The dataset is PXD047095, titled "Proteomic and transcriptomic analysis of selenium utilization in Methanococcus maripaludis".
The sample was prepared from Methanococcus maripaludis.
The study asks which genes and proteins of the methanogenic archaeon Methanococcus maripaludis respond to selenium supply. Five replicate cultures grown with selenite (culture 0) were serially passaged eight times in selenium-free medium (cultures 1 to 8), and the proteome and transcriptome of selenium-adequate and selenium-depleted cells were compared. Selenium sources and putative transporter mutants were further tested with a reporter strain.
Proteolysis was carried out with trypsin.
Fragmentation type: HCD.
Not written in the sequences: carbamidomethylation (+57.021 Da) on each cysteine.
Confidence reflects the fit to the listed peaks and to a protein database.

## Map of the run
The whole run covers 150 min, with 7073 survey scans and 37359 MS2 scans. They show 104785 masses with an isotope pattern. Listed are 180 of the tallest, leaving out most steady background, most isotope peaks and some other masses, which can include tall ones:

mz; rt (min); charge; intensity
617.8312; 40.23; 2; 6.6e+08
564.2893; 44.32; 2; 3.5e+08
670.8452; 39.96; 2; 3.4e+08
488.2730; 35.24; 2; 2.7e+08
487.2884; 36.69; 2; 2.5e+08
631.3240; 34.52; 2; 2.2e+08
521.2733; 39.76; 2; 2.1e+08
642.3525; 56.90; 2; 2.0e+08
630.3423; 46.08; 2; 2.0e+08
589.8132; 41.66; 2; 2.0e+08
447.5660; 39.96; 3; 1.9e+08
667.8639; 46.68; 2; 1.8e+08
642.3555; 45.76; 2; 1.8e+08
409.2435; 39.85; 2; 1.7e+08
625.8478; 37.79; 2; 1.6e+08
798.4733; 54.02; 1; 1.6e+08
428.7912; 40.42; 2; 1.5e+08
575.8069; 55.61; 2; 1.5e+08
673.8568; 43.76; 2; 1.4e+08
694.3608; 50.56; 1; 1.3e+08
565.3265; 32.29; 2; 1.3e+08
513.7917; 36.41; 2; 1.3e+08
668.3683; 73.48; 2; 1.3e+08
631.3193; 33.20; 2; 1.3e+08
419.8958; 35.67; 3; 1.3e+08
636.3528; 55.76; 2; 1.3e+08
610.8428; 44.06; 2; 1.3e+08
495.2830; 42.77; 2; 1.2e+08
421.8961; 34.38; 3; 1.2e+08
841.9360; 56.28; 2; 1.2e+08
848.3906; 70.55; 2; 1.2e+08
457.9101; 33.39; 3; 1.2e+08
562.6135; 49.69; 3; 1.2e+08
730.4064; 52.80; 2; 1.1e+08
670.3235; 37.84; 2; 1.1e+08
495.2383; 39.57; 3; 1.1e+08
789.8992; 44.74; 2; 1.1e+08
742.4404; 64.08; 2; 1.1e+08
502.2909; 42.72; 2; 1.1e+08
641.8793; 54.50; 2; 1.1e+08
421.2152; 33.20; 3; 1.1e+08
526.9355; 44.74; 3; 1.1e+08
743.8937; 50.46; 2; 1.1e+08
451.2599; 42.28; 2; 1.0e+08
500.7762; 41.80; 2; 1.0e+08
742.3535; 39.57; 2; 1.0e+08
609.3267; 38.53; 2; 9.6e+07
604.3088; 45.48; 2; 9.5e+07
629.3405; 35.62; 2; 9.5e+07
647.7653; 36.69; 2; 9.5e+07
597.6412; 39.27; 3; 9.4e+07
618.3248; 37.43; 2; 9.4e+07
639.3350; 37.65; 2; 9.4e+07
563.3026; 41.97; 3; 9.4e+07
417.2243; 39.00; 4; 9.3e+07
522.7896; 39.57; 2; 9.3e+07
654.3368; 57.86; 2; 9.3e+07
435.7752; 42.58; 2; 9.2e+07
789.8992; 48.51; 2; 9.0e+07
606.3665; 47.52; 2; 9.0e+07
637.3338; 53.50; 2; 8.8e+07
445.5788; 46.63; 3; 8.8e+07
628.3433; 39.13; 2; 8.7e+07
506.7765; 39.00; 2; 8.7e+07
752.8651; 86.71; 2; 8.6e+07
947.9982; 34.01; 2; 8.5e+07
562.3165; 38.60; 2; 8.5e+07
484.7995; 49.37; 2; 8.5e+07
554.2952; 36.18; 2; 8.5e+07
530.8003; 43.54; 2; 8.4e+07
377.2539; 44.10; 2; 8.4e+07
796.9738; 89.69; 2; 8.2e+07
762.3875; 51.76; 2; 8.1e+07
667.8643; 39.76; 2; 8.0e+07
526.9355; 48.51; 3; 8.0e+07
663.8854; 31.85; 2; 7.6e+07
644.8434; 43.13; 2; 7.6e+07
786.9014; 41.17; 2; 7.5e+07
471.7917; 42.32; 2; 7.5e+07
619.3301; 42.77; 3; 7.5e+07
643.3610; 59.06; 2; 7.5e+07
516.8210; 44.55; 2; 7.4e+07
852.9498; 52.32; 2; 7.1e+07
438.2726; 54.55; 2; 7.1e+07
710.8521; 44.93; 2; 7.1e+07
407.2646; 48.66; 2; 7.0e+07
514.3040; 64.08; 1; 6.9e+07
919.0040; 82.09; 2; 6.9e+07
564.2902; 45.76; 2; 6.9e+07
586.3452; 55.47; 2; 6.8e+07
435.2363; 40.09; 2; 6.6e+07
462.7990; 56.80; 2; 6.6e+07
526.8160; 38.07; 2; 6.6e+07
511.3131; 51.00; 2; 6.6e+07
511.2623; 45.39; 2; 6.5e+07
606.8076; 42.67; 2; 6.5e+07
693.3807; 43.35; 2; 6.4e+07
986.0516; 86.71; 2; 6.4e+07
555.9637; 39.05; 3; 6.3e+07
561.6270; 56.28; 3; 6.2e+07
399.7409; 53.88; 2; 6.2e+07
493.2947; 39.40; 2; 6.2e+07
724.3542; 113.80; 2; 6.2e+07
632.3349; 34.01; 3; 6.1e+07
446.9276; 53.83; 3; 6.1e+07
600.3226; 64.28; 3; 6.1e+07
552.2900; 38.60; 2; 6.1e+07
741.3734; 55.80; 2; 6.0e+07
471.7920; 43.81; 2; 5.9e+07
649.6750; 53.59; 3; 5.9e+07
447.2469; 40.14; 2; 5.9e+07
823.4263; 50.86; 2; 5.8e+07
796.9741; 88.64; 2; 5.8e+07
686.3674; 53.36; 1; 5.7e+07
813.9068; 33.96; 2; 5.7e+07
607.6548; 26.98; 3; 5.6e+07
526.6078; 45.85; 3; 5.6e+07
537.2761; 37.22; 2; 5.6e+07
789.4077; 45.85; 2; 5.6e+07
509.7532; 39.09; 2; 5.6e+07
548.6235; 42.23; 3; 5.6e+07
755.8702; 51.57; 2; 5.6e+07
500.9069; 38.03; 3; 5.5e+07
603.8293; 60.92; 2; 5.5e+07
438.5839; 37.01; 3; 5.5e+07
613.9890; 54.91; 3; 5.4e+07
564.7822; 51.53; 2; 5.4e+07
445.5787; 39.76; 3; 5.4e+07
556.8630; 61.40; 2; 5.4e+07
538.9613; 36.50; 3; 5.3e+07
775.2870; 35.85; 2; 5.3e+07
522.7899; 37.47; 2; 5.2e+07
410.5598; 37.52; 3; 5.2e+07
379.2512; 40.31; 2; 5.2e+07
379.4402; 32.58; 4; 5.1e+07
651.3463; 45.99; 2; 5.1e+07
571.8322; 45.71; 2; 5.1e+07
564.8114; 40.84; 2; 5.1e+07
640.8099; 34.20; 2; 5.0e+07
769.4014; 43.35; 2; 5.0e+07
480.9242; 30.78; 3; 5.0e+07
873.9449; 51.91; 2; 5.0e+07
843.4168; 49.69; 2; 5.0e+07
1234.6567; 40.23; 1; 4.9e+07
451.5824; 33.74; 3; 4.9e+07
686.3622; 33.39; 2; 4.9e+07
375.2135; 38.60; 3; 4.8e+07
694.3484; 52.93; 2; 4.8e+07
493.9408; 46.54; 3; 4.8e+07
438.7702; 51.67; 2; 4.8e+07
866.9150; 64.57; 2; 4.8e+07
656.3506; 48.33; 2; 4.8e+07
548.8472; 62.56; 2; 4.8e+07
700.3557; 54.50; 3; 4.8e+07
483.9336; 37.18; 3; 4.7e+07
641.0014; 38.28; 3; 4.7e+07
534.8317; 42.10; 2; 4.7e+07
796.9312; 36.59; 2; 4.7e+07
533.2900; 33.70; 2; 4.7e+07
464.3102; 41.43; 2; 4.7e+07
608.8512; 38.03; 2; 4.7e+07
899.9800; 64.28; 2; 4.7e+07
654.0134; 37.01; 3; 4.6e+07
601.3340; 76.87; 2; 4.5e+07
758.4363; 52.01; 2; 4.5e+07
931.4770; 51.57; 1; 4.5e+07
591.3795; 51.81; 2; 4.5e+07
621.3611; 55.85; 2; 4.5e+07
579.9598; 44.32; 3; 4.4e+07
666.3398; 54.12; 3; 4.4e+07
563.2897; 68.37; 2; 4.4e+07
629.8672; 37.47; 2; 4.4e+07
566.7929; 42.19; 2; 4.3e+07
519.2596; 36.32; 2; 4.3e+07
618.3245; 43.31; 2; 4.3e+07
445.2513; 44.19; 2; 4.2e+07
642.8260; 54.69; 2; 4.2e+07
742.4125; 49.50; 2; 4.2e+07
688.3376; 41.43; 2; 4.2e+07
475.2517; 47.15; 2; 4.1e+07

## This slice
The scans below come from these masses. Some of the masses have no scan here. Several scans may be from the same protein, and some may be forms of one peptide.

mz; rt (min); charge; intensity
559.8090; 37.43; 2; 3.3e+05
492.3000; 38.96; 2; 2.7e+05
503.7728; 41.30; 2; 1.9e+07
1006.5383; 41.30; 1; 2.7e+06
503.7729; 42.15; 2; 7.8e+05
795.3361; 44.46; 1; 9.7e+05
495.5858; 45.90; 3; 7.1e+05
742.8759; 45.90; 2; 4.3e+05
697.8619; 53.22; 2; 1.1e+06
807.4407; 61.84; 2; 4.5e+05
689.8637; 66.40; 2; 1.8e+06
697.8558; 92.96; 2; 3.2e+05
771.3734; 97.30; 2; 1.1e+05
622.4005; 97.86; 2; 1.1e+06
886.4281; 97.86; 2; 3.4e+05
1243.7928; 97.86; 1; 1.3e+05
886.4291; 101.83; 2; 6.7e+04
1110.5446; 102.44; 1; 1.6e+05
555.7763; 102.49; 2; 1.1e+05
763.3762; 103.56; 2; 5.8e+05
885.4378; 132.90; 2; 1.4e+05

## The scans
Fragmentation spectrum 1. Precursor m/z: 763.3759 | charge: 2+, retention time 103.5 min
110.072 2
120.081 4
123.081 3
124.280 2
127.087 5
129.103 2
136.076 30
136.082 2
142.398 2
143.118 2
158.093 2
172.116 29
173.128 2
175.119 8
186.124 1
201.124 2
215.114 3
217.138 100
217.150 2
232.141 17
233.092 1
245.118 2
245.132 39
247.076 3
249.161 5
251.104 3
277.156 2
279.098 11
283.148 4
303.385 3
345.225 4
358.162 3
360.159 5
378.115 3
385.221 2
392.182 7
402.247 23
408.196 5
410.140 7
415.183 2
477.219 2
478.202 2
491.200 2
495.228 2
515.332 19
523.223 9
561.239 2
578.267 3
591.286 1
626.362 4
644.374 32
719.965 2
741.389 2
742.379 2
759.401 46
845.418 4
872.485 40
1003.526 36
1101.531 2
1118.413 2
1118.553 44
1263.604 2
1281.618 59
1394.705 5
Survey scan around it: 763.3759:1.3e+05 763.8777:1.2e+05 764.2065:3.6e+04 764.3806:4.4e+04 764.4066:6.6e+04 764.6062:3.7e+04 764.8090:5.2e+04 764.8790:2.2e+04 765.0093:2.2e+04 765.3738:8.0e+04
What each peak is: 175.119 -> y_1; 232.141 -> y_2; 345.225 -> y_3; 402.247 -> y_4; 515.332 -> y_5; 644.374 -> y_6; 759.401 -> y_7; 872.485 -> y_8; 1003.526 -> y_9; 1118.553 -> y_10; 1281.618 -> y_11; 1394.705 -> y_12; 245.132 -> b_2; 408.196 -> b_3; 523.223 -> b_4; 158.093 -> y_1-NH3; 215.114 -> y_2-NH3; 385.221 -> y_4-NH3; 626.362 -> y_6-H2O; 741.389 -> y_7-H2O; 742.379 -> y_7-NH3; 1101.531 -> y_10-NH3; 1263.604 -> y_11-H2O; 217.138 -> a_2; 495.228 -> a_4; 247.076 -> internal DM; 249.161 -> internal LY-CO; 251.104 -> internal YD-CO; 277.156 -> internal LY; 279.098 -> internal YD; 358.162 -> internal LDE; 360.159 -> internal DML; 392.182 -> internal LYD; 410.140 -> internal YDM; 415.183 -> internal DELG; 136.076 -> imm Y
Ranked matches:
1. MLYDMLDELGIGR (near certain)

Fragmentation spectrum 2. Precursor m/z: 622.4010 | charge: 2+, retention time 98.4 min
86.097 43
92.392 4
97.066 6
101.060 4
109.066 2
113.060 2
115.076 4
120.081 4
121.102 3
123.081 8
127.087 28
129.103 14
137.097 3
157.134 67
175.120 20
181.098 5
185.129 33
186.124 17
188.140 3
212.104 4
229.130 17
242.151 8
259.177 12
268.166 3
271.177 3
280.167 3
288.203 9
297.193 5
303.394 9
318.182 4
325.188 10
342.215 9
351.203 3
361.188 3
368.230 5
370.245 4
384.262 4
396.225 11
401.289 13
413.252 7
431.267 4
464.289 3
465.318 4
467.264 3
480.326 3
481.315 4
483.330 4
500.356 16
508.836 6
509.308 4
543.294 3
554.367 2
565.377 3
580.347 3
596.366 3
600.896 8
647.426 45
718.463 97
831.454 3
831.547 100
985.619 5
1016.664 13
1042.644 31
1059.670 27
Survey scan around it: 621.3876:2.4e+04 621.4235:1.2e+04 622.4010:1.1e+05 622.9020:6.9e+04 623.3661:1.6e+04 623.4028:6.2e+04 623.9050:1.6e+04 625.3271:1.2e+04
What each peak is: 175.120 -> y_1; 288.203 -> y_2; 401.289 -> y_3; 500.356 -> y_4; 647.426 -> y_5; 718.463 -> y_6; 831.547 -> y_7; 1059.670 -> y_9; 185.129 -> b_2; 242.151 -> b_3; 413.252 -> b_4; 271.177 -> y_2-NH3; 384.262 -> y_3-NH3; 483.330 -> y_4-NH3; 985.619 -> y_8-NH3; 1042.644 -> y_9-NH3; 396.225 -> b_4-NH3; 509.308 -> b_5-NH3; 580.347 -> b_6-NH3; 157.134 -> a_2; 229.130 -> internal GK(carb); 318.182 -> internal AFV; 342.215 -> internal LGK(carb); 431.267 -> internal LAFV; 86.097 -> imm L/I; 120.081 -> imm F
Ranked matches:
1. ALGK(carb)LAFVILR (very likely)

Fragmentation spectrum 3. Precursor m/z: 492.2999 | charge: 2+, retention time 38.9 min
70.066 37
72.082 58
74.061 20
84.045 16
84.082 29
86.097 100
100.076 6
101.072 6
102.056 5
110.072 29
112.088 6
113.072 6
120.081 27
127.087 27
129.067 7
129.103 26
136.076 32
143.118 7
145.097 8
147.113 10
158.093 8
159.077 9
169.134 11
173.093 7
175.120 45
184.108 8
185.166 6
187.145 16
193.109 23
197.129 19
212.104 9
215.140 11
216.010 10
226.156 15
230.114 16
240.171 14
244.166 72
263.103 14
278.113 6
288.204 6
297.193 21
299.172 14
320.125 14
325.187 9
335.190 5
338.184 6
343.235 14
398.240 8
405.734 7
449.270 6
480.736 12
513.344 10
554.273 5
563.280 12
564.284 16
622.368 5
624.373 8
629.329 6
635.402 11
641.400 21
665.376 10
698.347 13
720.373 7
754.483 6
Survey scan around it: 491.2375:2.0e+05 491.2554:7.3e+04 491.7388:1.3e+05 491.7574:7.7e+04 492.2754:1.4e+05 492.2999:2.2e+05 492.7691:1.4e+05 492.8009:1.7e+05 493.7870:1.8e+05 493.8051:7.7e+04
What each peak is: 147.113 -> y_1; 244.166 -> y_2; 343.235 -> y_3; 513.344 -> y_5; 641.400 -> y_6; 754.483 -> y_7; 129.067 -> b_2; 230.114 -> b_3; 129.103 -> y_1-H2O; 226.156 -> y_2-H2O; 624.373 -> y_6-NH3; 212.104 -> b_3-H2O; 325.187 -> b_4-H2O; 101.072 -> a_2; 299.172 -> internal QAV; 398.240 -> internal QAVV; 70.066 -> imm P; 72.082 -> imm V; 74.061 -> imm T; 84.045 -> imm Q-NH3; 84.082 -> imm K-NH3; 86.097 -> imm L/I
Ranked matches:
1. AGTIQAVVPK (near certain)

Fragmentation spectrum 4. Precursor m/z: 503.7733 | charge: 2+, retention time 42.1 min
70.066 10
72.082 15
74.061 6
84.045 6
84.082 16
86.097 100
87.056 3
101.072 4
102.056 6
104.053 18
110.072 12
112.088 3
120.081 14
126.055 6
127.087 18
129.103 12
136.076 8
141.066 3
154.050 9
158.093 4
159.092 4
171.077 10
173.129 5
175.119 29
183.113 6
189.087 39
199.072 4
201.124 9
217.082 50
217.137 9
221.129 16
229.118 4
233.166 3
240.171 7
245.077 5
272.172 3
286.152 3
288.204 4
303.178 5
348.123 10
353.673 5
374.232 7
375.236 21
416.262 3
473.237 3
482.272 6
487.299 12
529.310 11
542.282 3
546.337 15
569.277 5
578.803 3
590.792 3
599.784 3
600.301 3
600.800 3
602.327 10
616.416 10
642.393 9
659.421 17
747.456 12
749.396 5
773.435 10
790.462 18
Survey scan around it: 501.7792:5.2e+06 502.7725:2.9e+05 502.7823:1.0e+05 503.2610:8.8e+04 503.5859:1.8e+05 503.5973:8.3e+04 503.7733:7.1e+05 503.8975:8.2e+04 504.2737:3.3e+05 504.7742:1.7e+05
What each peak is: 175.119 -> y_1; 288.204 -> y_2; 375.236 -> y_3; 546.337 -> y_4; 659.421 -> y_5; 790.462 -> y_6; 217.082 -> b_2; 348.123 -> b_3; 158.093 -> y_1-NH3; 529.310 -> y_4-NH3; 642.393 -> y_5-NH3; 773.435 -> y_6-NH3; 199.072 -> b_2-H2O; 189.087 -> a_2; 173.129 -> internal SI-CO; 183.113 -> internal SI-H2O; 201.124 -> internal SI; 84.045 -> imm E-H2O; 86.097 -> imm L/I; 102.056 -> imm E; 104.053 -> imm M; 112.088 -> imm R-NH3
Ranked matches:
1. SEMLK(carb)SIR (very likely)

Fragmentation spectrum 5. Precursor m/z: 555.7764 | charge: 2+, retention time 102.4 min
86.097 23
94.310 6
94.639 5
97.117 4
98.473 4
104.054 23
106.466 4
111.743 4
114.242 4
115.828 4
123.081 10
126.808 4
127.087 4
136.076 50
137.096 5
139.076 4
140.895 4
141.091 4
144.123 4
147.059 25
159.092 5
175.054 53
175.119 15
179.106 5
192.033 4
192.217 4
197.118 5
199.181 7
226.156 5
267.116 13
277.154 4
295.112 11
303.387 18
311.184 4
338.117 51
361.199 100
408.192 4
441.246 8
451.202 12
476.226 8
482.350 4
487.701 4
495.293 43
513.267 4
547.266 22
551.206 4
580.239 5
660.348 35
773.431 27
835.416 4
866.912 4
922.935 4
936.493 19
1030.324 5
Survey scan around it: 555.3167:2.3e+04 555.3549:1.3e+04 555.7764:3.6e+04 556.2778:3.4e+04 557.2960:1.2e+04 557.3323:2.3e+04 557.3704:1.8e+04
What each peak is: 175.119 -> y_1; 361.199 -> y_2; 476.226 -> y_3; 547.266 -> y_4; 660.348 -> y_5; 773.431 -> y_6; 936.493 -> y_7; 175.054 -> b_1; 338.117 -> b_2; 451.202 -> b_3; 147.059 -> a_1; 277.154 -> internal YL; 86.097 -> imm L/I; 104.054 -> imm M; 136.076 -> imm Y; 159.092 -> imm W
Ranked matches:
1. (carb)-MYLIADWR (very likely)

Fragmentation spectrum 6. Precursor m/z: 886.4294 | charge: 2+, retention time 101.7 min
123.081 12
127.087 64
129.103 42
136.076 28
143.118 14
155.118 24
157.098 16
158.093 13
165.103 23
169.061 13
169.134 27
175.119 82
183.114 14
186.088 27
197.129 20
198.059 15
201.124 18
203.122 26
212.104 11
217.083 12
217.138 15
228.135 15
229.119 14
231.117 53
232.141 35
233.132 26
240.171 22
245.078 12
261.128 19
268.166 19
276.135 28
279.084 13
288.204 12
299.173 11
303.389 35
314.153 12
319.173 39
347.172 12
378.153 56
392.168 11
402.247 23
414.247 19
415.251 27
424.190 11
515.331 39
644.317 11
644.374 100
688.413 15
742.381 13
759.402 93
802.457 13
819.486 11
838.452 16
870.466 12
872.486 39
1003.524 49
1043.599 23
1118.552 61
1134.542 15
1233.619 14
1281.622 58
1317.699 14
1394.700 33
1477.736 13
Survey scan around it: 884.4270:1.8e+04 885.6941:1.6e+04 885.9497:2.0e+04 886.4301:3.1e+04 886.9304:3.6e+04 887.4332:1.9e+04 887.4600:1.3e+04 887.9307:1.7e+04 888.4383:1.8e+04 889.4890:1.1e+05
Against scan 1, this peptide measures about 246.11 Da heavier. Recurring here: that scan's y_5, y_6, y_7, y_8, y_9, y_10, y_11 and y_12.
What each peak is: 175.119 -> y_1; 232.141 -> y_2; 402.247 -> y_4; 515.331 -> y_5; 644.374 -> y_6; 759.402 -> y_7; 872.486 -> y_8; 1003.524 -> y_9; 1118.552 -> y_10; 1281.622 -> y_11; 1394.700 -> y_12; 231.117 -> b_2; 378.153 -> b_3; 158.093 -> y_1-NH3; 742.381 -> y_7-NH3; 1477.736 -> y_13-CH4SO; 314.153 -> b_3-CH4SO; 203.122 -> a_2; 201.124 -> internal LD-CO; 217.083 -> internal DE-CO; 228.135 -> internal GIG; 229.119 -> internal LD; 233.132 -> internal M(ox)L-CO; 245.078 -> internal DE; 261.128 -> internal M(ox)L; 279.084 -> internal MM(ox); 392.168 -> internal MM(ox)L; 424.190 -> internal M(ox)LY; 136.076 -> imm Y
Ranked matches:
1. VMM(ox)LYDMLDELGIGR (near certain)

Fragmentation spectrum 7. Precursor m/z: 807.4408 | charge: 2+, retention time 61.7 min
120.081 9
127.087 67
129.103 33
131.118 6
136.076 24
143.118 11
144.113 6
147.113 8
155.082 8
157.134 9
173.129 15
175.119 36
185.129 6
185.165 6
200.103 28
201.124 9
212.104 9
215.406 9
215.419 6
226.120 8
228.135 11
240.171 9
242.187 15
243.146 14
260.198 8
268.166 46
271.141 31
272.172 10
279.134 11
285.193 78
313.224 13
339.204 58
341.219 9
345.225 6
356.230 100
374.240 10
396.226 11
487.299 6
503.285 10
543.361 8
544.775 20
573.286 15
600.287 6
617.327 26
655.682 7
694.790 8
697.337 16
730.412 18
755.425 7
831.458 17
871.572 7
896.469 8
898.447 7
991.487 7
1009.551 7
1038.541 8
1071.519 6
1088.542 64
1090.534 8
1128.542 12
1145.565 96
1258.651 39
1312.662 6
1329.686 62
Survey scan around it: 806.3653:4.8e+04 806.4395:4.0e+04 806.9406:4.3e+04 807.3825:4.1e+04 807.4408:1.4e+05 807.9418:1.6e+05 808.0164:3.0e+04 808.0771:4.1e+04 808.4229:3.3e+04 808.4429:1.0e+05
What each peak is: 147.113 -> y_1; 260.198 -> y_2; 374.240 -> y_3; 503.285 -> y_4; 617.327 -> y_5; 730.412 -> y_6; 831.458 -> y_7; 991.487 -> y_8; 1088.542 -> y_9; 544.775 -> y_9^2; 1145.565 -> y_10; 573.286 -> y_10^2; 1258.651 -> y_11; 1329.686 -> y_12; 285.193 -> b_2; 356.230 -> b_3; 129.103 -> y_1-H2O; 242.187 -> y_2-H2O; 1071.519 -> y_9-NH3; 1128.542 -> y_10-NH3; 1312.662 -> y_12-NH3; 268.166 -> b_2-NH3; 339.204 -> b_3-NH3; 127.087 -> internal GP-CO; 155.082 -> internal GP; 157.134 -> internal AL-CO; 185.129 -> internal AL; 228.135 -> internal LN; 243.146 -> internal K(carb)A
Ranked matches:
1. IK(carb)ALGPCTLNENLK (very likely)

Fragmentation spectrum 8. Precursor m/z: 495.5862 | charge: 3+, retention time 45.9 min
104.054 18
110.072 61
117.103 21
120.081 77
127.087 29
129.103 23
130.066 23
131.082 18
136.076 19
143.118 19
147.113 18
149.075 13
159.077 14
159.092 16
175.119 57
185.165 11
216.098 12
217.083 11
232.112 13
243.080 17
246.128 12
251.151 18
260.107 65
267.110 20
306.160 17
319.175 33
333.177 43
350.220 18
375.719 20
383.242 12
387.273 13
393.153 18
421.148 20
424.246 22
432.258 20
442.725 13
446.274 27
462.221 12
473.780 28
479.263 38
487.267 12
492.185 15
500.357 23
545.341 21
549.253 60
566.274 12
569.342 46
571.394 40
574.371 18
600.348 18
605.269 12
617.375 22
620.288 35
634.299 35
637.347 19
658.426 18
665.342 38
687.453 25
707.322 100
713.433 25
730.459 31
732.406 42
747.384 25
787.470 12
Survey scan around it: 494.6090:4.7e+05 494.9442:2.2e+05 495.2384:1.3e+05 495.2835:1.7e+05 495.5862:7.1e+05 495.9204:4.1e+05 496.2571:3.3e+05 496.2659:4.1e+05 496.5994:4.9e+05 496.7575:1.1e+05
What each peak is: 147.113 -> y_1; 333.177 -> y_3; 462.221 -> y_4; 549.253 -> y_5; 620.288 -> y_6; 707.322 -> y_7; 350.220 -> b_3; 479.263 -> b_4; 665.342 -> b_5; 129.103 -> y_1-H2O; 185.165 -> a_2; 637.347 -> a_5; 566.274 -> internal LHEW; 110.072 -> imm H; 159.092 -> imm W
Ranked matches:
1. VLHEWISASEGEK (near certain)

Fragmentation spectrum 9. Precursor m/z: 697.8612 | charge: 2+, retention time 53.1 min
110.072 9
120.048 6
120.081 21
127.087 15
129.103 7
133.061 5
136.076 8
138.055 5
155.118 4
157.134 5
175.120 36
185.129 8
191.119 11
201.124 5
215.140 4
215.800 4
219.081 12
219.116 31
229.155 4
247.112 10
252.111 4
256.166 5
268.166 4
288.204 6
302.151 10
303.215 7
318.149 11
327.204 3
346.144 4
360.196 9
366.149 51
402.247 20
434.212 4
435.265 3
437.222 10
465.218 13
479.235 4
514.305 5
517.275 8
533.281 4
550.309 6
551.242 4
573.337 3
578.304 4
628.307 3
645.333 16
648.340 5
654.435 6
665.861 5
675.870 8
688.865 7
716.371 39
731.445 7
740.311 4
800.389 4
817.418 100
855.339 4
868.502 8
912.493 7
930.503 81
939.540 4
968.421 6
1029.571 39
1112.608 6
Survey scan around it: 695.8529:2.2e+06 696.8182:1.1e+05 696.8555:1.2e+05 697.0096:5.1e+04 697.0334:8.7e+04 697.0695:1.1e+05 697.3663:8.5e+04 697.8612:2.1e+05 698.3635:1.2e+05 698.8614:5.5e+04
What each peak is: 175.120 -> y_1; 288.204 -> y_2; 402.247 -> y_3; 517.275 -> y_4; 645.333 -> y_5; 716.371 -> y_6; 817.418 -> y_7; 930.503 -> y_8; 1029.571 -> y_9; 219.116 -> b_2; 366.149 -> b_3; 465.218 -> b_4; 578.304 -> b_5; 628.307 -> y_5-NH3; 800.389 -> y_7-NH3; 912.493 -> y_8-H2O; 1112.608 -> y_10-CH4SO; 302.151 -> b_3-CH4SO; 514.305 -> b_5-CH4SO; 191.119 -> a_2; 437.222 -> a_4; 550.309 -> a_5; 665.861 -> prec-CH4SO^2; 215.140 -> internal LT; 219.081 -> internal AM(ox); 247.112 -> internal M(ox)V; 318.149 -> internal AM(ox)V; 360.196 -> internal M(ox)VL; 120.081 -> imm F
Ranked matches:
1. FAM(ox)VLTAQDNIR (near certain)

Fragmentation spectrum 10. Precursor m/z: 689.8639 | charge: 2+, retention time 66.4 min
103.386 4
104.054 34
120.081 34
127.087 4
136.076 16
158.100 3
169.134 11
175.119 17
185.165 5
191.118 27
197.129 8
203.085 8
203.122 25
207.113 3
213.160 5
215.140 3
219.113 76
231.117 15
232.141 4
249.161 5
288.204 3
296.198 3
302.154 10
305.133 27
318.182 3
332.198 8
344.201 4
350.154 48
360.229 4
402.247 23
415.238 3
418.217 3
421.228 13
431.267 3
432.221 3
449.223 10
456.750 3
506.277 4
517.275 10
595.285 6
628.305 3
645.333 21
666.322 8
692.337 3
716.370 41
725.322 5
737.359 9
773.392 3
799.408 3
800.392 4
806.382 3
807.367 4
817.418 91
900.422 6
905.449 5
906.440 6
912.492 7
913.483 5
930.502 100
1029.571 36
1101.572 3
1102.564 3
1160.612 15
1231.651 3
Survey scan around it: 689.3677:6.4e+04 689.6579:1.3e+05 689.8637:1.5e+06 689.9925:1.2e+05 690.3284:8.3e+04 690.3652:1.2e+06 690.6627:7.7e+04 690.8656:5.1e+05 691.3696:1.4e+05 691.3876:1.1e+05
Against scan 9, the neutral mass is about 15.99 Da lighter. Shared peaks include scan 9's y_2, y_3, y_4, y_5, y_6, y_7, y_8 and y_9. Shifted by that mass: scan 9's b_3 to 350.154, b_4 to 449.223.
What each peak is: 175.119 -> y_1; 288.204 -> y_2; 402.247 -> y_3; 517.275 -> y_4; 645.333 -> y_5; 716.370 -> y_6; 817.418 -> y_7; 930.502 -> y_8; 1029.571 -> y_9; 1160.612 -> y_10; 1231.651 -> y_11; 219.113 -> b_2; 350.154 -> b_3; 449.223 -> b_4; 628.305 -> y_5-NH3; 799.408 -> y_7-H2O; 800.392 -> y_7-NH3; 912.492 -> y_8-H2O; 913.483 -> y_8-NH3; 456.750 -> y_8-H2O^2; 191.118 -> a_2; 421.228 -> a_4; 185.165 -> internal VL-CO; 197.129 -> internal LT-H2O; 203.085 -> internal AM; 203.122 -> internal MV-CO; 213.160 -> internal VL; 215.140 -> internal LT; 231.117 -> internal MV; 302.154 -> internal AMV; 344.201 -> internal MVL; 415.238 -> internal AMVL; 104.054 -> imm M; 120.081 -> imm F
Ranked matches:
1. FAMVLTAQDNIR (near certain)

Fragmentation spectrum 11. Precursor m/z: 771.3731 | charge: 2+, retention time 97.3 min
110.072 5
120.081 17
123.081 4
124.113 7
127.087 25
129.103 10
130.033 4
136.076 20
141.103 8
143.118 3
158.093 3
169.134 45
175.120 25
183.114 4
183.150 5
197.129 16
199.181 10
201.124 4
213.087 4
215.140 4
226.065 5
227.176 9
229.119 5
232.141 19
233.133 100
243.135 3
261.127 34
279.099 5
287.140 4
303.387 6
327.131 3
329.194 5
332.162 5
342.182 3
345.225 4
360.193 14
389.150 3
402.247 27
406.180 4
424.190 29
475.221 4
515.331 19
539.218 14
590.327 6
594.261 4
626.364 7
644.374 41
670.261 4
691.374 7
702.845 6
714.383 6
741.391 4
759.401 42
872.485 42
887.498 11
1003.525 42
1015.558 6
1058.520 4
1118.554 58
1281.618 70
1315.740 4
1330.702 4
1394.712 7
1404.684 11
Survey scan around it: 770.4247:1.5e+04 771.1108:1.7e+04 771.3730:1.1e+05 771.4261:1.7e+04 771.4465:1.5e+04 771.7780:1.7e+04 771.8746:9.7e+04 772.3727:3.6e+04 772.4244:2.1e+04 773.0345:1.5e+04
Against scan 1, this peptide measures about 15.99 Da heavier. Recurring here: that scan's y_5, y_6, y_7, y_8, y_9, y_10, y_11 and y_12. Moved by the same mass: that scan's b_2 to 261.127, b_3 to 424.190, b_4 to 539.218.
What each peak is: 175.120 -> y_1; 232.141 -> y_2; 345.225 -> y_3; 402.247 -> y_4; 515.331 -> y_5; 644.374 -> y_6; 759.401 -> y_7; 872.485 -> y_8; 1003.525 -> y_9; 1118.554 -> y_10; 1281.618 -> y_11; 1394.712 -> y_12; 261.127 -> b_2; 424.190 -> b_3; 539.218 -> b_4; 670.261 -> b_5; 158.093 -> y_1-NH3; 626.364 -> y_6-H2O; 741.391 -> y_7-H2O; 197.129 -> b_2-CH4SO; 360.193 -> b_3-CH4SO; 406.180 -> b_3-H2O; 475.221 -> b_4-CH4SO; 233.133 -> a_2; 201.124 -> internal LD-CO; 215.140 -> internal EL-CO; 229.119 -> internal LD; 243.135 -> internal EL; 279.099 -> internal YD; 136.076 -> imm Y
Ranked matches:
1. M(ox)LYDMLDELGIGR (near certain)

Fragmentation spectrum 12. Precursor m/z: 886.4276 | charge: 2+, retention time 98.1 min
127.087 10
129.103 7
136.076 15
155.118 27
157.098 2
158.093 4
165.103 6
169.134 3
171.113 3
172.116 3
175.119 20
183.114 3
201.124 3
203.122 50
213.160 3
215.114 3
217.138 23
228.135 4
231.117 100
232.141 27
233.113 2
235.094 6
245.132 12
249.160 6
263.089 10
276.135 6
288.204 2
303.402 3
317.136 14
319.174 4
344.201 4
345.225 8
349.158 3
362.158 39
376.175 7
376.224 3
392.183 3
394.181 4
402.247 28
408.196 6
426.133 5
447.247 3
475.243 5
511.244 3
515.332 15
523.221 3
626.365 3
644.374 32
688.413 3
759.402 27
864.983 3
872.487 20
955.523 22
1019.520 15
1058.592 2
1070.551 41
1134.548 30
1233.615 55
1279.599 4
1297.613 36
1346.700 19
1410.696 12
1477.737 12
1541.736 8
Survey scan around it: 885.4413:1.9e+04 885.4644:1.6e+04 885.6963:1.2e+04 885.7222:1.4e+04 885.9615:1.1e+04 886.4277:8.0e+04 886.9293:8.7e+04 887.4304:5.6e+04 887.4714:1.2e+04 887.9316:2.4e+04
The same precursor as scan 6, but 4 min earlier. A modification may sit on another residue here, which would move the fragments between the two sites. Shared peaks include that scan's b_2, y_1, y_2, y_4, y_5, y_6, y_7 and y_8.
What each peak is: 175.119 -> y_1; 232.141 -> y_2; 345.225 -> y_3; 402.247 -> y_4; 515.332 -> y_5; 644.374 -> y_6; 759.402 -> y_7; 872.487 -> y_8; 1019.520 -> y_9; 1134.548 -> y_10; 1297.613 -> y_11; 1410.696 -> y_12; 1541.736 -> y_13; 231.117 -> b_2; 362.158 -> b_3; 475.243 -> b_4; 158.093 -> y_1-NH3; 215.114 -> y_2-NH3; 626.365 -> y_6-H2O; 955.523 -> y_9-CH4SO; 1070.551 -> y_10-CH4SO; 1233.615 -> y_11-CH4SO; 1279.599 -> y_11-H2O; 1346.700 -> y_12-CH4SO; 1477.737 -> y_13-CH4SO; 203.122 -> a_2; 447.247 -> a_4; 171.113 -> internal LG; 217.138 -> internal ML-CO; 228.135 -> internal GIG; 235.094 -> internal MM-CO; 245.132 -> internal ML; 263.089 -> internal MM; 376.175 -> internal MML; 392.183 -> internal LYD; 408.196 -> internal MLY; 426.133 -> internal YDM(ox); 523.221 -> internal MLYD; 136.076 -> imm Y
Ranked matches:
1. VMMLYDM(ox)LDELGIGR (near certain)

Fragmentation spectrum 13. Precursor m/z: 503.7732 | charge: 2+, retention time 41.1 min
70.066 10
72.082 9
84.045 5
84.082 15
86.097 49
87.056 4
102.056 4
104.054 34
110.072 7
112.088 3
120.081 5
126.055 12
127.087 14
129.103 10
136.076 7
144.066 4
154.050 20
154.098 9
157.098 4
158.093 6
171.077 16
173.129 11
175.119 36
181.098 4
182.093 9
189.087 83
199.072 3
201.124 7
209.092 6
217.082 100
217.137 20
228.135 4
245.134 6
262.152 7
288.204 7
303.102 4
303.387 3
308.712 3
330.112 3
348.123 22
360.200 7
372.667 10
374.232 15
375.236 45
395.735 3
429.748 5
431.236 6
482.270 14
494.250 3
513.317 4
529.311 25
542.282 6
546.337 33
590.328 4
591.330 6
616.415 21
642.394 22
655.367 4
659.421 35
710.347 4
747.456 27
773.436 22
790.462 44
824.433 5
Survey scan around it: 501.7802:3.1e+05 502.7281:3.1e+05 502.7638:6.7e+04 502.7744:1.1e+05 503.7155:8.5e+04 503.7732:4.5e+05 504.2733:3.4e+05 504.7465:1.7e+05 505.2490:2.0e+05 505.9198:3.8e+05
The same precursor as scan 4. The peaks in common include scan 4's b_2, b_3, y_1, y_2, y_3, y_4, y_5 and y_6.
What each peak is: 175.119 -> y_1; 288.204 -> y_2; 375.236 -> y_3; 546.337 -> y_4; 659.421 -> y_5; 790.462 -> y_6; 395.735 -> y_6^2; 217.082 -> b_2; 348.123 -> b_3; 158.093 -> y_1-NH3; 529.311 -> y_4-NH3; 642.394 -> y_5-NH3; 773.436 -> y_6-NH3; 199.072 -> b_2-H2O; 330.112 -> b_3-H2O; 189.087 -> a_2; 173.129 -> internal SI-CO; 201.124 -> internal SI; 217.137 -> internal ML-CO; 245.134 -> internal ML; 84.045 -> imm E-H2O; 86.097 -> imm L/I; 102.056 -> imm E; 104.054 -> imm M; 112.088 -> imm R-NH3
Ranked matches:
1. SEMLK(carb)SIR (very likely)

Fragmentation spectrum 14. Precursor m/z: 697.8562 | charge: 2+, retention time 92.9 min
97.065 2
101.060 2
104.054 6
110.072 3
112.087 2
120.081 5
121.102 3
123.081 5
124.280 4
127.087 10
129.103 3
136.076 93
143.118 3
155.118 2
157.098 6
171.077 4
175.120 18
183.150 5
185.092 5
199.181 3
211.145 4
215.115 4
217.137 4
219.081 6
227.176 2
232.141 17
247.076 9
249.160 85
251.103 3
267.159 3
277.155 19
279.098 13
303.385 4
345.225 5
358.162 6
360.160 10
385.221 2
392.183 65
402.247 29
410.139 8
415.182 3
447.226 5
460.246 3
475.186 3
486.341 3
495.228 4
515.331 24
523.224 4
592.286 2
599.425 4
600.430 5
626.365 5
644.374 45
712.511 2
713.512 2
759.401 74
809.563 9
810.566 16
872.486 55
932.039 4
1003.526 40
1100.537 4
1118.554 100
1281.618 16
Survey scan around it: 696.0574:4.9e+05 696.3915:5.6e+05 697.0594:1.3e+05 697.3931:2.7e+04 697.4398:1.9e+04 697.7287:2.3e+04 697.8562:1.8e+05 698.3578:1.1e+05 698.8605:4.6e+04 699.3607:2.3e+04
Against scan 1, this peptide measures about 131.04 Da lighter. The peaks in common include that scan's y_4, y_5, y_6, y_7, y_8, y_9, y_10 and y_11. Shifted by that mass: scan 1's b_3 to 277.155 (b_2 here), b_4 to 392.183 (b_3 here).
What each peak is: 175.120 -> y_1; 232.141 -> y_2; 345.225 -> y_3; 402.247 -> y_4; 515.331 -> y_5; 644.374 -> y_6; 759.401 -> y_7; 872.486 -> y_8; 1003.526 -> y_9; 1118.554 -> y_10; 1281.618 -> y_11; 277.155 -> b_2; 392.183 -> b_3; 523.224 -> b_4; 215.115 -> y_2-NH3; 385.221 -> y_4-NH3; 626.365 -> y_6-H2O; 1100.537 -> y_10-H2O; 249.160 -> a_2; 495.228 -> a_4; 219.081 -> internal DM-CO; 247.076 -> internal DM; 251.103 -> internal YD-CO; 279.098 -> internal YD; 358.162 -> internal LDE; 360.160 -> internal DML; 410.139 -> internal YDM; 415.182 -> internal DELG; 475.186 -> internal DMLD; 104.054 -> imm M; 112.087 -> imm R-NH3; 136.076 -> imm Y
Ranked matches:
1. LYDMLDELGIGR (near certain)

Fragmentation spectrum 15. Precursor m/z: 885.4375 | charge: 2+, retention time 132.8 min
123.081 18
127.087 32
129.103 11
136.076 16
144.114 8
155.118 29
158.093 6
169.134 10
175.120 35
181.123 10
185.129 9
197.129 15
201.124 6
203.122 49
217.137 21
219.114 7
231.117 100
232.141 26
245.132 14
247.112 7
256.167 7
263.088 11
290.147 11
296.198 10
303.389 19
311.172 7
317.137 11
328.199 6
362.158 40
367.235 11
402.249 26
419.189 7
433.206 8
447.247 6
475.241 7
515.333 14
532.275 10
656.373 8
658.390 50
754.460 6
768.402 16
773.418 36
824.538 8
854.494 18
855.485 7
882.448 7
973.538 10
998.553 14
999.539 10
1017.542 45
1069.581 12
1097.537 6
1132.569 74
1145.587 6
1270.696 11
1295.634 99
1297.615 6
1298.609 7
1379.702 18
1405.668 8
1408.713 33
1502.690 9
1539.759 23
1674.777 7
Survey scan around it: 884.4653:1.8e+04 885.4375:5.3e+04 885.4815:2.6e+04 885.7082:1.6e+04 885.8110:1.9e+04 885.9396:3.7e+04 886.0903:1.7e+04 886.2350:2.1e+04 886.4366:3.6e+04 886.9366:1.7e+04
Relative to scan 12, the neutral mass is about 1.98 Da lighter. Shared peaks include that scan's b_2, b_3, b_4, y_1, y_2, y_4 and y_5. Shifted by that mass: scan 12's y_9 to 1017.542, y_10 to 1132.569, y_11 to 1295.634, y_12 to 1408.713, y_13 to 1539.759.
What each peak is: 175.120 -> y_1; 232.141 -> y_2; 402.249 -> y_4; 515.333 -> y_5; 658.390 -> y_6; 773.418 -> y_7; 1017.542 -> y_9; 1132.569 -> y_10; 1295.634 -> y_11; 1408.713 -> y_12; 1539.759 -> y_13; 231.117 -> b_2; 362.158 -> b_3; 475.241 -> b_4; 158.093 -> y_1-NH3; 328.199 -> y_3-NH3; 999.539 -> y_9-H2O; 203.122 -> a_2; 447.247 -> a_4; 217.137 -> internal ML-CO; 245.132 -> internal ML; 263.088 -> internal MM; 136.076 -> imm Y
Ranked matches:
1. VMMLYDMLDE(me)LGIGR (very likely)

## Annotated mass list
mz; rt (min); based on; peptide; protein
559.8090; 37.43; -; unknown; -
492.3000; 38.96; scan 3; AGTIQAVVPK; aspS
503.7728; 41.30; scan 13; SEMLK(carb)SIR; aspS
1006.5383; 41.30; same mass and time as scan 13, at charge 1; SEMLK(carb)SIR; aspS
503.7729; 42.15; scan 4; SEMLK(carb)SIR; aspS
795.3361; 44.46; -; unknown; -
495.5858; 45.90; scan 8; VLHEWISASEGEK; vhcD
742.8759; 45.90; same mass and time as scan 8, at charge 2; VLHEWISASEGEK; vhcD
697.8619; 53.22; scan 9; FAM(ox)VLTAQDNIR; aspS
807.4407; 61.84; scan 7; IK(carb)ALGPCTLNENLK; vhcD
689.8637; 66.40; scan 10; FAMVLTAQDNIR; aspS
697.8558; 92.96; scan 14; LYDMLDELGIGR; vhcD
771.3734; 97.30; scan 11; M(ox)LYDMLDELGIGR; vhcD
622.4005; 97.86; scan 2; ALGK(carb)LAFVILR; aspS
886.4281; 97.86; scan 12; VMMLYDM(ox)LDELGIGR; vhcD
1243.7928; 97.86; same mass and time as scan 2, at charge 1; ALGK(carb)LAFVILR; aspS
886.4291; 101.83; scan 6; VMM(ox)LYDMLDELGIGR; vhcD
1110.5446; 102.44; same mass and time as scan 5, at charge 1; (carb)-MYLIADWR; aspS
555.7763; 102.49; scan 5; (carb)-MYLIADWR; aspS
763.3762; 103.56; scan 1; MLYDMLDELGIGR; vhcD
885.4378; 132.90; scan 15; VMMLYDMLDE(me)LGIGR; vhcD

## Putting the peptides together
- Scans 1, 6, 7, 8, 11, 12, 14 and 15: 5 peptides of Hydrogenase iron-sulfur subunit (vhcD, A0A2L1C8B3). These scans cover residues 86-100, 103-115 and 127-140 of its 140 residues.
- Scans 2, 3, 4, 5, 9, 10 and 13: 5 peptides of Aspartate--tRNA(Asp/Asn) ligase (aspS, Q6LWU0). These scans cover residues 1-8, 36-46, 49-58, 147-154 and 413-424 of its 438 residues.